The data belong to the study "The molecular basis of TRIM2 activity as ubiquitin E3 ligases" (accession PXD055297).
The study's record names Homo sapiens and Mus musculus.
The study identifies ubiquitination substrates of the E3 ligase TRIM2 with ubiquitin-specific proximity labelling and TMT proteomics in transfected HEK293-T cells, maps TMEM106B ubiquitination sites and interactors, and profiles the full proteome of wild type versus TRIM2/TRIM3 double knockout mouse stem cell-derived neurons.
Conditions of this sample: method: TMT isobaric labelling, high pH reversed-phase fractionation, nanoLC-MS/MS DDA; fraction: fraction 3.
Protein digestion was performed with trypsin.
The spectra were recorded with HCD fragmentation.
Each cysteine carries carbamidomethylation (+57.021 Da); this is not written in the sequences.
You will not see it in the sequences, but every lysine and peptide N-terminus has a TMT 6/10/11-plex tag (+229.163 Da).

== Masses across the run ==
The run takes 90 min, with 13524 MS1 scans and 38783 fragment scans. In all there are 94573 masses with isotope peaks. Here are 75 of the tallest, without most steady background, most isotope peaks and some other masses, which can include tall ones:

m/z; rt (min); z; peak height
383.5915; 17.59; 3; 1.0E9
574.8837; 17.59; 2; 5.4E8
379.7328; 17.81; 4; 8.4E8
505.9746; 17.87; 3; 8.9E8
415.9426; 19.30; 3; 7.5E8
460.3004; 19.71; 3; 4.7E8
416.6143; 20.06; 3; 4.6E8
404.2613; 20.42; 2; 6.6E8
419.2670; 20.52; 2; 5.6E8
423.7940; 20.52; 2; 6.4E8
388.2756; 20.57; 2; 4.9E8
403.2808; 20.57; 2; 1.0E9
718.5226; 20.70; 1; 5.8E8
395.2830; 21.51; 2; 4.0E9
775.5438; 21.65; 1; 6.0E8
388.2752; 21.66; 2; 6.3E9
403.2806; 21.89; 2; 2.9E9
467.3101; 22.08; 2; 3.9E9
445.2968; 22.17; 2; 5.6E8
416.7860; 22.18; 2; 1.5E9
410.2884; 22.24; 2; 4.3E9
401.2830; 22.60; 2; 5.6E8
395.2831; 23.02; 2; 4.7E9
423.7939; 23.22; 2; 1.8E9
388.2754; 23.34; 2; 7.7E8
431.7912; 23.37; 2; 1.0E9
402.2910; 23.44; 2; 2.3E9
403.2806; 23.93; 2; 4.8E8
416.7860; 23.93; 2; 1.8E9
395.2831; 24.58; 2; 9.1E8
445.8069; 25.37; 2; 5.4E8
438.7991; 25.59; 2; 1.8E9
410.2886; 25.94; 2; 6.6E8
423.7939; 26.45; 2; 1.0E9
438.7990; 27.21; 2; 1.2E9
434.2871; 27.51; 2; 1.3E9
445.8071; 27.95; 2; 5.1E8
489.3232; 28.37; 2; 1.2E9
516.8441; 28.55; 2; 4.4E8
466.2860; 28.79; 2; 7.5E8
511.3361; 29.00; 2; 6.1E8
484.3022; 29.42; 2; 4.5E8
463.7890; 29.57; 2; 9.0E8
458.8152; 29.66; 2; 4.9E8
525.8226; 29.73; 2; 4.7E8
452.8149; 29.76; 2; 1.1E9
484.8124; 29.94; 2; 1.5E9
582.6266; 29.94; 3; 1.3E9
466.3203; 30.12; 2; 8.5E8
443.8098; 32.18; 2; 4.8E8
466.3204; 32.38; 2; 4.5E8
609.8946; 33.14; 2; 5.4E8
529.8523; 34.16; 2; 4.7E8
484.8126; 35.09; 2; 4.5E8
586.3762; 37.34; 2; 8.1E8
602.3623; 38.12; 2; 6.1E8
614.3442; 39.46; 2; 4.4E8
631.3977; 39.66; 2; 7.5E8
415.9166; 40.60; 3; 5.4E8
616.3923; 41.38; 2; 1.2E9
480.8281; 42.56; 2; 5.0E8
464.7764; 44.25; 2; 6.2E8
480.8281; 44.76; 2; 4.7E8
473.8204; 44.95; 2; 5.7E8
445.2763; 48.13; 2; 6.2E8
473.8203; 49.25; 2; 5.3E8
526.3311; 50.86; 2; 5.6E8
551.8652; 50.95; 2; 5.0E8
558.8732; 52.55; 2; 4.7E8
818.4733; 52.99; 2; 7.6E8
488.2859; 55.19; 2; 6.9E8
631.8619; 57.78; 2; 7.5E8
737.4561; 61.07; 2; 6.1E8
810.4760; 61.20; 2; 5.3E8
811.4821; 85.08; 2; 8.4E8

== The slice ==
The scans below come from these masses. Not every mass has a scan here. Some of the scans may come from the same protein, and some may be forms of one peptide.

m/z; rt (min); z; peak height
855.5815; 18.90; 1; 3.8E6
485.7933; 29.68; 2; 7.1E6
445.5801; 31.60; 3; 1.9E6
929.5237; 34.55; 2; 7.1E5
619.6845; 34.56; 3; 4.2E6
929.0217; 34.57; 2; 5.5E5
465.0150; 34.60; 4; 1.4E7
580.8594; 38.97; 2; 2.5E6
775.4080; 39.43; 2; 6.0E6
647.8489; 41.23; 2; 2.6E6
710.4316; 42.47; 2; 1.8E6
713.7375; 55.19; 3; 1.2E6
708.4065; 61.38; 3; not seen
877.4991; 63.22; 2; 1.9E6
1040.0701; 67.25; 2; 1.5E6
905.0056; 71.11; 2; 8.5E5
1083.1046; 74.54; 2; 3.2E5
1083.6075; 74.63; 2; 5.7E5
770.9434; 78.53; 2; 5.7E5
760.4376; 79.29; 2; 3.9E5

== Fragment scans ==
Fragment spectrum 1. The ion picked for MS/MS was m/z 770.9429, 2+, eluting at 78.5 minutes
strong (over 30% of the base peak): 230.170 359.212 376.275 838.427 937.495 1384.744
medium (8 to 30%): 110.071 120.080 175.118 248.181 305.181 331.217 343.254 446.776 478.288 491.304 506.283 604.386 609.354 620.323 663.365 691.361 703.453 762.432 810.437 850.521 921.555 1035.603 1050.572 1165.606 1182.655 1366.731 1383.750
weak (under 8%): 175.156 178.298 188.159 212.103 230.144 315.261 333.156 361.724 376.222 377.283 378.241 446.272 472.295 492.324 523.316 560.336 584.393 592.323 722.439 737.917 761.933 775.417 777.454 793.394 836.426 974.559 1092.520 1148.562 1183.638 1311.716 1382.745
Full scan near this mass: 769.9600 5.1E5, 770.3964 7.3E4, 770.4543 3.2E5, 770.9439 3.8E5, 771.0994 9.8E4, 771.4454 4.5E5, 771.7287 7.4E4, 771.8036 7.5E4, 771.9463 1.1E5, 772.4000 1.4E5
Putative peptide: EFNAFVLDK - secure
Matched peaks: 376.275 -> y1 | 491.304 -> y2 | 604.386 -> y3 | 703.453 -> y4 | 850.521 -> y5 | 921.555 -> y6 | 1035.603 -> y7 | 359.212 -> b1 | 506.283 -> b2 | 620.323 -> b3 | 691.361 -> b4 | 838.427 -> b5 | 937.495 -> b6 | 1050.572 -> b7 | 1165.606 -> b8 | 331.217 -> a1 | 478.288 -> a2 | 592.323 -> a3 | 663.365 -> a4 | 810.437 -> a5 | 761.933 -> parent-H2O^2+ | 762.432 -> parent-NH3^2+ | 333.156 -> int(FNA) | 120.080 -> imm. F | 230.170 -> tag ion

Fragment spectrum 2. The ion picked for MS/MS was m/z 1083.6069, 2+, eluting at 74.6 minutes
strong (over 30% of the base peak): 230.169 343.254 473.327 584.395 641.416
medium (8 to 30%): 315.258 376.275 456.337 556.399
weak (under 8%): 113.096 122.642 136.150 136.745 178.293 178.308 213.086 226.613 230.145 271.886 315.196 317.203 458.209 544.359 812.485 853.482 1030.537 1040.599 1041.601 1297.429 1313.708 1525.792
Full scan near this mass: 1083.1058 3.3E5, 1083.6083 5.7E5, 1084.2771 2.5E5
Putative peptide: ILQPMLDASNPDPAPK isolated at M+1 - secure
Matched peaks: 376.275 -> y1 | 473.327 -> y2 | 544.359 -> y3 | 641.416 -> y4 | 343.254 -> b1 | 456.337 -> b2 | 584.395 -> b3 | 812.485 -> b5 | 1040.599 -> b7 | 315.258 -> a1 | 556.399 -> a3 | 213.086 -> int(PD) | 230.169 -> tag ion | 1041.601 -> b7 13C

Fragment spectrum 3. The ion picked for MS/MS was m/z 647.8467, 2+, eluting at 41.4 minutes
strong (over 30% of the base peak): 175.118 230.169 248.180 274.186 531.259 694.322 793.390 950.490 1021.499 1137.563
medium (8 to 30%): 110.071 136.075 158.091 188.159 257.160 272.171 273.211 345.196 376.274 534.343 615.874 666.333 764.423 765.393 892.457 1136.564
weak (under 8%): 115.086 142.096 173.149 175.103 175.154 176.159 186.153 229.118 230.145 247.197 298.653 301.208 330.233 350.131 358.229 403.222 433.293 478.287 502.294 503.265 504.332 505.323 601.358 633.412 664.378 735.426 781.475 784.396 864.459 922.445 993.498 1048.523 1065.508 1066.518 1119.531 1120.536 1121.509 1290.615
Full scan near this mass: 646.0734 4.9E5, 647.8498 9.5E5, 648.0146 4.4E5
Putative peptide: DGEYVVEVR - secure
Matched peaks: 175.118 -> y1 | 274.186 -> y2 | 502.294 -> y4 | 601.358 -> y5 | 764.423 -> y6 | 950.490 -> y8 | 345.196 -> b1 | 531.259 -> b3 | 694.322 -> b4 | 793.390 -> b5 | 892.457 -> b6 | 1021.499 -> b7 | 158.091 -> y1-NH3 | 257.160 -> y2-NH3 | 503.265 -> a3 | 765.393 -> a5 | 864.459 -> a6 | 993.498 -> a7 | 229.118 -> int(VE) | 350.131 -> int(GEY) | 136.075 -> imm. Y | 230.169 -> tag ion

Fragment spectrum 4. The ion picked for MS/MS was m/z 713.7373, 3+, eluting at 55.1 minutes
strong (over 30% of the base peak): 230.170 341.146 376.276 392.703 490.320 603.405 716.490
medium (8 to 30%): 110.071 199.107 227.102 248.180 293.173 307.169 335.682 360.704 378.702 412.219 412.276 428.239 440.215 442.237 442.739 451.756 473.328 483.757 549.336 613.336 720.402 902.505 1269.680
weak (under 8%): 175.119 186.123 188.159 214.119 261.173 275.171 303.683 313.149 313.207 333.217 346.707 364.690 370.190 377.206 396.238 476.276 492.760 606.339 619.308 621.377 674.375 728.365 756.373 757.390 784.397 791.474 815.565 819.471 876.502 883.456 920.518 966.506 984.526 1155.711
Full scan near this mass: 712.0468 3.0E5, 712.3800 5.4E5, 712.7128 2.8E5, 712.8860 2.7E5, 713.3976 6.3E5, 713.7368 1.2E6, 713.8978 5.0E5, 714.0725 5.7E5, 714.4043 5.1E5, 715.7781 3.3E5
Putative peptide: M[Oxidation]VHGNVTPENVILNK - secure
Matched peaks: 376.276 -> y1 | 490.320 -> y2 | 603.405 -> y3 | 716.490 -> y4 | 815.565 -> y5 | 1155.711 -> y8 | 377.206 -> b1 | 476.276 -> b2 | 613.336 -> b3 | 307.169 -> b3^2+ | 335.682 -> b4^2+ | 784.397 -> b5 | 392.703 -> b5^2+ | 883.456 -> b6 | 442.237 -> b6^2+ | 984.526 -> b7 | 492.760 -> b7^2+ | 412.276 -> b2-CH4SO | 549.336 -> b3-CH4SO | 720.402 -> b5-CH4SO | 819.471 -> b6-CH4SO | 920.518 -> b7-CH4SO | 966.506 -> b7-H2O | 483.757 -> b7-H2O^2+ | 186.123 -> int(NV-CO) | 199.107 -> int(TP) | 214.119 -> int(NV) | 227.102 -> int(PE) | 341.146 -> int(PEN) | 412.219 -> int(NVTP) | 440.215 -> int(PENV) | 110.071 -> imm. H | 230.170 -> tag ion | 442.739 -> b6^2+ 13C

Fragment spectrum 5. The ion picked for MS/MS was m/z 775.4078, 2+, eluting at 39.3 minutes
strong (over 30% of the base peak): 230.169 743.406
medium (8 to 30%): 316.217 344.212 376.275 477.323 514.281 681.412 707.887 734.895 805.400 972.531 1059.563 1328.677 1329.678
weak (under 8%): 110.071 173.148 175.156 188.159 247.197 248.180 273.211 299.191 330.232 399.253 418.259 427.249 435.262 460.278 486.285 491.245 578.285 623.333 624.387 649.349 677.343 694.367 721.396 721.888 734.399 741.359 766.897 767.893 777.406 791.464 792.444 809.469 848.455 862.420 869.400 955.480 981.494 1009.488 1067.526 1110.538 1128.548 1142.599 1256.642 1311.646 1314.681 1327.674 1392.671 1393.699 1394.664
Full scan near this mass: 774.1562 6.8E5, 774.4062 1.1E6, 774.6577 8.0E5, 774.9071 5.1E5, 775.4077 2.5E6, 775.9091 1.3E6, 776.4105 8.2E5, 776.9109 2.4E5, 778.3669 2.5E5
Putative peptide: NM[Oxidation]SYQGFTK - secure
Matched peaks: 376.275 -> y1 | 477.323 -> y2 | 624.387 -> y3 | 681.412 -> y4 | 809.469 -> y5 | 972.531 -> y6 | 1059.563 -> y7 | 344.212 -> b1 | 491.245 -> b2 | 578.285 -> b3 | 869.400 -> b5 | 791.464 -> y5-H2O | 792.444 -> y5-NH3 | 1142.599 -> y8-CH4SO | 427.249 -> b2-CH4SO | 514.281 -> b3-CH4SO | 677.343 -> b4-CH4SO | 805.400 -> b5-CH4SO | 862.420 -> b6-CH4SO | 1009.488 -> b7-CH4SO | 1110.538 -> b8-CH4SO | 316.217 -> a1 | 743.406 -> parent-CH4SO^2+ | 766.897 -> parent-NH3^2+ | 230.169 -> tag ion

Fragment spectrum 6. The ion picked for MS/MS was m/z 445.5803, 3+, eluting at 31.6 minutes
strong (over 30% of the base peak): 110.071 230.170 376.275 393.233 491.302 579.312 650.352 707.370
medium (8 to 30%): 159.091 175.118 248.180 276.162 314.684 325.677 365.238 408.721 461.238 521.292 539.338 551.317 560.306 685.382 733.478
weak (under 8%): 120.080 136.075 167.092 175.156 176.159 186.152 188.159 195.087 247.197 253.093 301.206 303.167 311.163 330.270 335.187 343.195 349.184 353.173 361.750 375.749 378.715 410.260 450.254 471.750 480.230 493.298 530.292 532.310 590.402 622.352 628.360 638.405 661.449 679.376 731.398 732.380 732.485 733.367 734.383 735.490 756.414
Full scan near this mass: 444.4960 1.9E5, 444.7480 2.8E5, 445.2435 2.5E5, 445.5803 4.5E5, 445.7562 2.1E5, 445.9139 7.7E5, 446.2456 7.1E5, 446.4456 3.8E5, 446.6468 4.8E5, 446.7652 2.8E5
Putative peptide: YWAGHDK - secure
Matched peaks: 376.275 -> y1 | 491.302 -> y2 | 628.360 -> y3 | 314.684 -> y3^2+ | 685.382 -> y4 | 343.195 -> y4^2+ | 756.414 -> y5 | 378.715 -> y5^2+ | 471.750 -> y6^2+ | 393.233 -> b1 | 579.312 -> b2 | 650.352 -> b3 | 707.370 -> b4 | 480.230 -> b6^2+ | 365.238 -> a1 | 551.317 -> a2 | 622.352 -> a3 | 679.376 -> a4 | 167.092 -> int(GH-CO) | 195.087 -> int(GH) | 253.093 -> int(HD) | 110.071 -> imm. H | 136.075 -> imm. Y | 159.091 -> imm. W | 230.170 -> tag ion

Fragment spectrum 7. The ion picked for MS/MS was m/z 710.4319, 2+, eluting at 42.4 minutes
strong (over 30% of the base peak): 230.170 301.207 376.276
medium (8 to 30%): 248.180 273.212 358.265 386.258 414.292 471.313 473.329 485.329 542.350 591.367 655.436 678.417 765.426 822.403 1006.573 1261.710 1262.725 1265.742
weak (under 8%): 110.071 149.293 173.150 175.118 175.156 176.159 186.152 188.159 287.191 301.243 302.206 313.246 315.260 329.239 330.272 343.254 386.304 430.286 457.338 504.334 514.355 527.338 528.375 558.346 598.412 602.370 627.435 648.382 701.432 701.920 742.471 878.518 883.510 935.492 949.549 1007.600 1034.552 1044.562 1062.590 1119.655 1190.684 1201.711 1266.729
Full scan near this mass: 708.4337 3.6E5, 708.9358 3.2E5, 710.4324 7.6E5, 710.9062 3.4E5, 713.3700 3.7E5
Putative peptide: AIGALSSSQK - secure
Matched peaks: 376.276 -> y1 | 504.334 -> y2 | 591.367 -> y3 | 765.426 -> y5 | 878.518 -> y6 | 949.549 -> y7 | 1006.573 -> y8 | 1119.655 -> y9 | 301.207 -> b1 | 414.292 -> b2 | 471.313 -> b3 | 542.350 -> b4 | 655.436 -> b5 | 742.471 -> b6 | 358.265 -> y1-H2O | 273.212 -> a1 | 514.355 -> a4 | 627.435 -> a5 | 701.432 -> parent-H2O^2+ | 701.920 -> parent-NH3^2+ | 230.170 -> tag ion

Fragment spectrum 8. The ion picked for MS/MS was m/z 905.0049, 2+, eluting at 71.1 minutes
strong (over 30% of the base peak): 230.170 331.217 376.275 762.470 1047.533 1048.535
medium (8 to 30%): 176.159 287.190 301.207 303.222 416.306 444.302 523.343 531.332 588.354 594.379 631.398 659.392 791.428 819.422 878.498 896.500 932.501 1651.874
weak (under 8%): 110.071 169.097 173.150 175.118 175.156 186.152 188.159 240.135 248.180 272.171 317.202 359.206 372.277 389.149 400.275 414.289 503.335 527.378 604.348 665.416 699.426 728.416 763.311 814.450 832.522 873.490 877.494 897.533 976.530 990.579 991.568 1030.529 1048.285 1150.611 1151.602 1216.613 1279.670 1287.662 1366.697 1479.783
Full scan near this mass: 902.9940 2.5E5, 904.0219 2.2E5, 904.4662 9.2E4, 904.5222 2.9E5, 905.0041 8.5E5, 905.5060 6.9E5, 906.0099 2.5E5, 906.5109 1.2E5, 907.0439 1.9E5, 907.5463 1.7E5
Putative peptide: TLSGACLDPAAFK - secure
Matched peaks: 376.275 -> y1 | 523.343 -> y2 | 594.379 -> y3 | 665.416 -> y4 | 762.470 -> y5 | 877.494 -> y6 | 990.579 -> y7 | 1150.611 -> y8 | 331.217 -> b1 | 444.302 -> b2 | 531.332 -> b3 | 588.354 -> b4 | 659.392 -> b5 | 819.422 -> b6 | 932.501 -> b7 | 1047.533 -> b8 | 303.222 -> a1 | 416.306 -> a2 | 503.335 -> a3 | 631.398 -> a5 | 791.428 -> a6 | 169.097 -> int(PA) | 240.135 -> int(PAA) | 389.149 -> int(CLD) | 230.170 -> tag ion | 878.498 -> y6 13C

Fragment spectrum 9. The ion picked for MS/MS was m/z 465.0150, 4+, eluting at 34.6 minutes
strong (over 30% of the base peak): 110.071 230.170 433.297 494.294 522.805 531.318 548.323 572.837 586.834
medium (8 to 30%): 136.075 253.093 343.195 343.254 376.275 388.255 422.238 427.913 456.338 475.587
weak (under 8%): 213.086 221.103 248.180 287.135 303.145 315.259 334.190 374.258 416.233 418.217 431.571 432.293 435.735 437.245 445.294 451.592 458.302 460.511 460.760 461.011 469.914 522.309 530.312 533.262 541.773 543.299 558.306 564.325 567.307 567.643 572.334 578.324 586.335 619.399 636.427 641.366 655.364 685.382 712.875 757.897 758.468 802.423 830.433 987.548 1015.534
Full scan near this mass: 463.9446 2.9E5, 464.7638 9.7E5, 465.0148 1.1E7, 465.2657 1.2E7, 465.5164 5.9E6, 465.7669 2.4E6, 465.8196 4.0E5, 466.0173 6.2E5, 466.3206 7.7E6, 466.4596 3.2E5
Putative peptide: ILYRPDGQHDGK - secure
Matched peaks: 376.275 -> y1 | 433.297 -> y2 | 548.323 -> y3 | 685.382 -> y4 | 343.195 -> y4^2+ | 435.735 -> y6^2+ | 541.773 -> y8^2+ | 757.897 -> y11^2+ | 343.254 -> b1 | 456.338 -> b2 | 619.399 -> b3 | 388.255 -> b4^2+ | 494.294 -> b6^2+ | 522.805 -> b7^2+ | 586.834 -> b8^2+ | 655.364 -> b9^2+ | 437.245 -> b9^3+ | 712.875 -> b10^2+ | 475.587 -> b10^3+ | 530.312 -> y3-H2O | 334.190 -> y4-H2O^2+ | 533.262 -> y8-NH3^2+ | 758.468 -> b4-NH3 | 578.324 -> b8-NH3^2+ | 315.259 -> a1 | 460.511 -> parent-H2O^4+ | 460.760 -> parent-NH3^4+ | 213.086 -> int(PD) | 253.093 -> int(HD) | 110.071 -> imm. H | 136.075 -> imm. Y | 230.170 -> tag ion | 461.011 -> parent-NH3^4+ 13C

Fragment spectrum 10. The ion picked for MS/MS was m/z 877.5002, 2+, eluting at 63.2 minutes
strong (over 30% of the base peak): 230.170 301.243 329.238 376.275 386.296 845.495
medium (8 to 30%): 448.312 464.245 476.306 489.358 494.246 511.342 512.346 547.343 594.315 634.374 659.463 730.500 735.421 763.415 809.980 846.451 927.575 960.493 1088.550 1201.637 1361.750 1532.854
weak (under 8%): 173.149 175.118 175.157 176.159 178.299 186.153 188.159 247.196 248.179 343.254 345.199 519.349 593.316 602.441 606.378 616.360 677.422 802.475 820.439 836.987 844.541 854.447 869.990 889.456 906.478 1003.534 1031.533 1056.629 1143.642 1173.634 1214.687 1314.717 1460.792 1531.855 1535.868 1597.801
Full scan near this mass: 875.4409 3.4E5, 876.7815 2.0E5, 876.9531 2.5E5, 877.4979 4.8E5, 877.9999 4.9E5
Putative peptide: VFASEM[Oxidation]NAGIIK - secure
Matched peaks: 376.275 -> y1 | 489.358 -> y2 | 602.441 -> y3 | 659.463 -> y4 | 730.500 -> y5 | 844.541 -> y6 | 329.238 -> b1 | 476.306 -> b2 | 547.343 -> b3 | 634.374 -> b4 | 763.415 -> b5 | 927.575 -> y7-CH4SO | 1056.629 -> y8-CH4SO | 1214.687 -> y10-CH4SO | 1361.750 -> y11-CH4SO | 616.360 -> b4-H2O | 846.451 -> b6-CH4SO | 960.493 -> b7-CH4SO | 1031.533 -> b8-CH4SO | 1088.550 -> b9-CH4SO | 1201.637 -> b10-CH4SO | 1314.717 -> b11-CH4SO | 301.243 -> a1 | 448.312 -> a2 | 519.349 -> a3 | 606.378 -> a4 | 735.421 -> a5 | 845.495 -> parent-CH4SO^2+ | 230.170 -> tag ion

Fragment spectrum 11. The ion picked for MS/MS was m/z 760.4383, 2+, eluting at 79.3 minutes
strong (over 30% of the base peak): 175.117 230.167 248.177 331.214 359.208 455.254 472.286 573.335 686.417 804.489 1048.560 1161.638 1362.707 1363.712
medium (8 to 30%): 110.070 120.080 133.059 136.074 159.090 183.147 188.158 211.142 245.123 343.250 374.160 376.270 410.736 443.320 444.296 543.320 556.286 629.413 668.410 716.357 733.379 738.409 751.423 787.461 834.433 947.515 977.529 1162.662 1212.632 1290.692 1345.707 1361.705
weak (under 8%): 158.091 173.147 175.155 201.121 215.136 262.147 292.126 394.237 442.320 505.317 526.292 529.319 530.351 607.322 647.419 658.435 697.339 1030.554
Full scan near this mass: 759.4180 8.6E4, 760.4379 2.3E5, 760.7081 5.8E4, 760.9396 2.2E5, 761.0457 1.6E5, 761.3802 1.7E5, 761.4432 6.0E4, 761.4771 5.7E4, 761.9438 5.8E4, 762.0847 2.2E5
Putative peptide: ELTITW[Trp->Kynurenin]APLSR - probable
Matched peaks: 175.117 -> y1 | 262.147 -> y2 | 472.286 -> y4 | 543.320 -> y5 | 733.379 -> y6 | 834.433 -> y7 | 947.515 -> y8 | 1048.560 -> y9 | 1161.638 -> y10 | 359.208 -> b1 | 573.335 -> b3 | 686.417 -> b4 | 787.461 -> b5 | 977.529 -> b6 | 158.091 -> y1-NH3 | 245.123 -> y2-NH3 | 455.254 -> y4-NH3 | 526.292 -> y5-NH3 | 716.357 -> y6-NH3 | 1030.554 -> y9-H2O | 668.410 -> b4-H2O | 331.214 -> a1 | 444.296 -> a2 | 751.423 -> parent-H2O^2+ | 183.147 -> int(PL-CO) | 201.121 -> int(LS) | 211.142 -> int(PL) | 215.136 -> int(LT) | 292.126 -> int(TW[Trp->Kynurenin]) | 159.090 -> imm. W | 230.167 -> tag ion

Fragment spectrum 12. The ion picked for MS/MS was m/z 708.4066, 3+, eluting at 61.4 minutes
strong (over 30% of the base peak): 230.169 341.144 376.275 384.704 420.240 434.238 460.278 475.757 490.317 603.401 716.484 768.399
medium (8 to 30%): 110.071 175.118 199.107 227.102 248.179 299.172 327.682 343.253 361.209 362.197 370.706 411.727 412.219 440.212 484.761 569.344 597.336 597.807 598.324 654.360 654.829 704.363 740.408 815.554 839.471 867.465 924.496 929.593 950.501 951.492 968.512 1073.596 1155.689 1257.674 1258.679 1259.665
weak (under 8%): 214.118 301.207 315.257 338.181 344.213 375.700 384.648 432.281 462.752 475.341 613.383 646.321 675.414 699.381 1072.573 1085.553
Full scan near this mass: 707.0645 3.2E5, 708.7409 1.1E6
Against scan 4, the neutral mass is about 15.99 Da lighter. The peaks in common include scan 4's y1, y2, y3, y4, y5 and y8. Moved by the same mass, divided by the ion's charge: that scan's b1 to 361.209, b2 to 460.278, b3 to 597.336, b3^2+ to 299.172, b4^2+ to 327.682.
Putative peptide: MVHGNVTPENVILNK - secure
Matched peaks: 376.275 -> y1 | 490.317 -> y2 | 603.401 -> y3 | 716.484 -> y4 | 815.554 -> y5 | 929.593 -> y6 | 1155.689 -> y8 | 361.209 -> b1 | 460.278 -> b2 | 597.336 -> b3 | 299.172 -> b3^2+ | 654.360 -> b4 | 327.682 -> b4^2+ | 768.399 -> b5 | 384.704 -> b5^2+ | 867.465 -> b6 | 434.238 -> b6^2+ | 968.512 -> b7 | 484.761 -> b7^2+ | 597.807 -> b9^2+ | 654.829 -> b10^2+ | 704.363 -> b11^2+ | 375.700 -> b5-H2O^2+ | 950.501 -> b7-H2O | 951.492 -> b7-NH3 | 475.757 -> b7-H2O^2+ | 646.321 -> b10-NH3^2+ | 432.281 -> a2 | 569.344 -> a3 | 740.408 -> a5 | 839.471 -> a6 | 199.107 -> int(TP) | 214.118 -> int(NV) | 227.102 -> int(PE) | 341.144 -> int(PEN) | 412.219 -> int(NVTP) | 440.212 -> int(PENV) | 110.071 -> imm. H | 230.169 -> tag ion

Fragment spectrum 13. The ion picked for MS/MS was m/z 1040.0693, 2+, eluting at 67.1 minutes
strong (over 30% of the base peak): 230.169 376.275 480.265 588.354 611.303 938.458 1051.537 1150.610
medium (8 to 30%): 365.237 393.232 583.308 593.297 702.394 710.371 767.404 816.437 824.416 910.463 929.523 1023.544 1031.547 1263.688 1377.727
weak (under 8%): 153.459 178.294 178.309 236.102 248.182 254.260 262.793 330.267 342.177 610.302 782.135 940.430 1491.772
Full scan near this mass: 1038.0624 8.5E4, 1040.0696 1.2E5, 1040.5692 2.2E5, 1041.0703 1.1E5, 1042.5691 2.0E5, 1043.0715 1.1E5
Putative peptide: YSMVGGNLVINNPDK - secure
Matched peaks: 376.275 -> y1 | 588.354 -> y3 | 702.394 -> y4 | 816.437 -> y5 | 929.523 -> y6 | 393.232 -> b1 | 480.265 -> b2 | 611.303 -> b3 | 710.371 -> b4 | 824.416 -> b6 | 938.458 -> b7 | 1051.537 -> b8 | 1150.610 -> b9 | 1263.688 -> b10 | 1377.727 -> b11 | 1491.772 -> b12 | 593.297 -> b3-H2O | 365.237 -> a1 | 583.308 -> a3 | 910.463 -> a7 | 1023.544 -> a8 | 1031.547 -> parent-NH3^2+ | 342.177 -> int(INN) | 230.169 -> tag ion

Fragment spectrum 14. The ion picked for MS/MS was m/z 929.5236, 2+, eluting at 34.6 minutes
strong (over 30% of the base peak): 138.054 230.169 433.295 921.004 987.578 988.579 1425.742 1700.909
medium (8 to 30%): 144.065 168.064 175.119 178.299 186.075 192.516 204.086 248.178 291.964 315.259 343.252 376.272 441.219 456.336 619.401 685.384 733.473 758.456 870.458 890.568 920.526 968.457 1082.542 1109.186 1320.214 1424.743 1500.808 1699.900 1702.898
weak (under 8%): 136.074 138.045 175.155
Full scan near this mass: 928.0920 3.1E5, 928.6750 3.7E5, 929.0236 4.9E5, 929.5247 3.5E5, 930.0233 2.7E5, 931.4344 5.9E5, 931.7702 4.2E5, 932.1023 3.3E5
Putative peptide: ILYRPDGQHDGK isolated at M+1 - secure
Matched peaks: 376.272 -> y1 | 433.295 -> y2 | 685.384 -> y4 | 870.458 -> y6 | 1082.542 -> y8 | 343.252 -> b1 | 456.336 -> b2 | 619.401 -> b3 | 987.578 -> b6 | 1424.743 -> b10 | 968.457 -> y7-NH3 | 315.259 -> a1 | 136.074 -> imm. Y | 230.169 -> tag ion | 988.579 -> b6 13C | 1425.742 -> b10 13C

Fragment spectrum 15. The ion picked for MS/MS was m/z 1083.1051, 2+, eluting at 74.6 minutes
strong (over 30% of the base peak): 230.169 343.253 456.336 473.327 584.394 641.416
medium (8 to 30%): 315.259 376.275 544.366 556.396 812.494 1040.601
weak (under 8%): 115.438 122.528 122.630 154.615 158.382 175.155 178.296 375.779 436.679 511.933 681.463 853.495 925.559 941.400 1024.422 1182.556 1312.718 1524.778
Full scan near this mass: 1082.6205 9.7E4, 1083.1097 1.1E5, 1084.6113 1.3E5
Putative peptide: ILQPMLDASNPDPAPK - secure
Matched peaks: 376.275 -> y1 | 473.327 -> y2 | 544.366 -> y3 | 641.416 -> y4 | 853.495 -> y6 | 343.253 -> b1 | 456.336 -> b2 | 584.394 -> b3 | 812.494 -> b5 | 925.559 -> b6 | 1040.601 -> b7 | 1312.718 -> b10 | 1524.778 -> b12 | 315.259 -> a1 | 556.396 -> a3 | 230.169 -> tag ion

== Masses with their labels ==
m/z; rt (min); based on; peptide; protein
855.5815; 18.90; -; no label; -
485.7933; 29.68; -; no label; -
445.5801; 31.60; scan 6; YWAGHDK; Cntn1
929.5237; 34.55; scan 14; ILYRPDGQHDGK isolated at M+1; Cntn1
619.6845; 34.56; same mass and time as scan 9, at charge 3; ILYRPDGQHDGK; Cntn1
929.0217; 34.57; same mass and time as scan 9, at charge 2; ILYRPDGQHDGK; Cntn1
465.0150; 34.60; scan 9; ILYRPDGQHDGK; Cntn1
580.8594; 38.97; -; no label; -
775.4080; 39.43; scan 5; NM[Oxidation]SYQGFTK; Lars1
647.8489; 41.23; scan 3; DGEYVVEVR; Cntn1
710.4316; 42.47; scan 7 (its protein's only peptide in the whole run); AIGALSSSQK; Luzp1 (rests on one peptide)
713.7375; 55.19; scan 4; M[Oxidation]VHGNVTPENVILNK; Scyl2
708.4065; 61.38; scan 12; MVHGNVTPENVILNK; Scyl2
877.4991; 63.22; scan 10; VFASEM[Oxidation]NAGIIK; Lars1
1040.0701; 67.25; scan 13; YSMVGGNLVINNPDK; Cntn1
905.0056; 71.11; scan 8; TLSGACLDPAAFK; Etfdh
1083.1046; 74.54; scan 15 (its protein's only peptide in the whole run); ILQPMLDASNPDPAPK; Pknox2 (rests on one peptide)
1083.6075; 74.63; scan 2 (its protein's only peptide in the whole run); ILQPMLDASNPDPAPK isolated at M+1; Pknox2 (rests on one peptide)
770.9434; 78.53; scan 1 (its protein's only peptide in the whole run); EFNAFVLDK; Pwp2 (rests on one peptide)
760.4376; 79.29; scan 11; ELTITW[Trp->Kynurenin]APLSR; Cntn1

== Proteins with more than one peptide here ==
- Scans 3, 6, 9, 11, 13 and 14: 5 peptides of Contactin-1 (Cntn1, P12960). These scans cover residues 91-105, 724-734, 846-852, 944-955 and 971-979 of its 1020 residues.
- Scans 5 and 10: 2 peptides of Leucine--tRNA ligase, cytoplasmic (Lars1, Q8BMJ2). These scans cover residues 335-343 and 798-809 of its 1178 residues.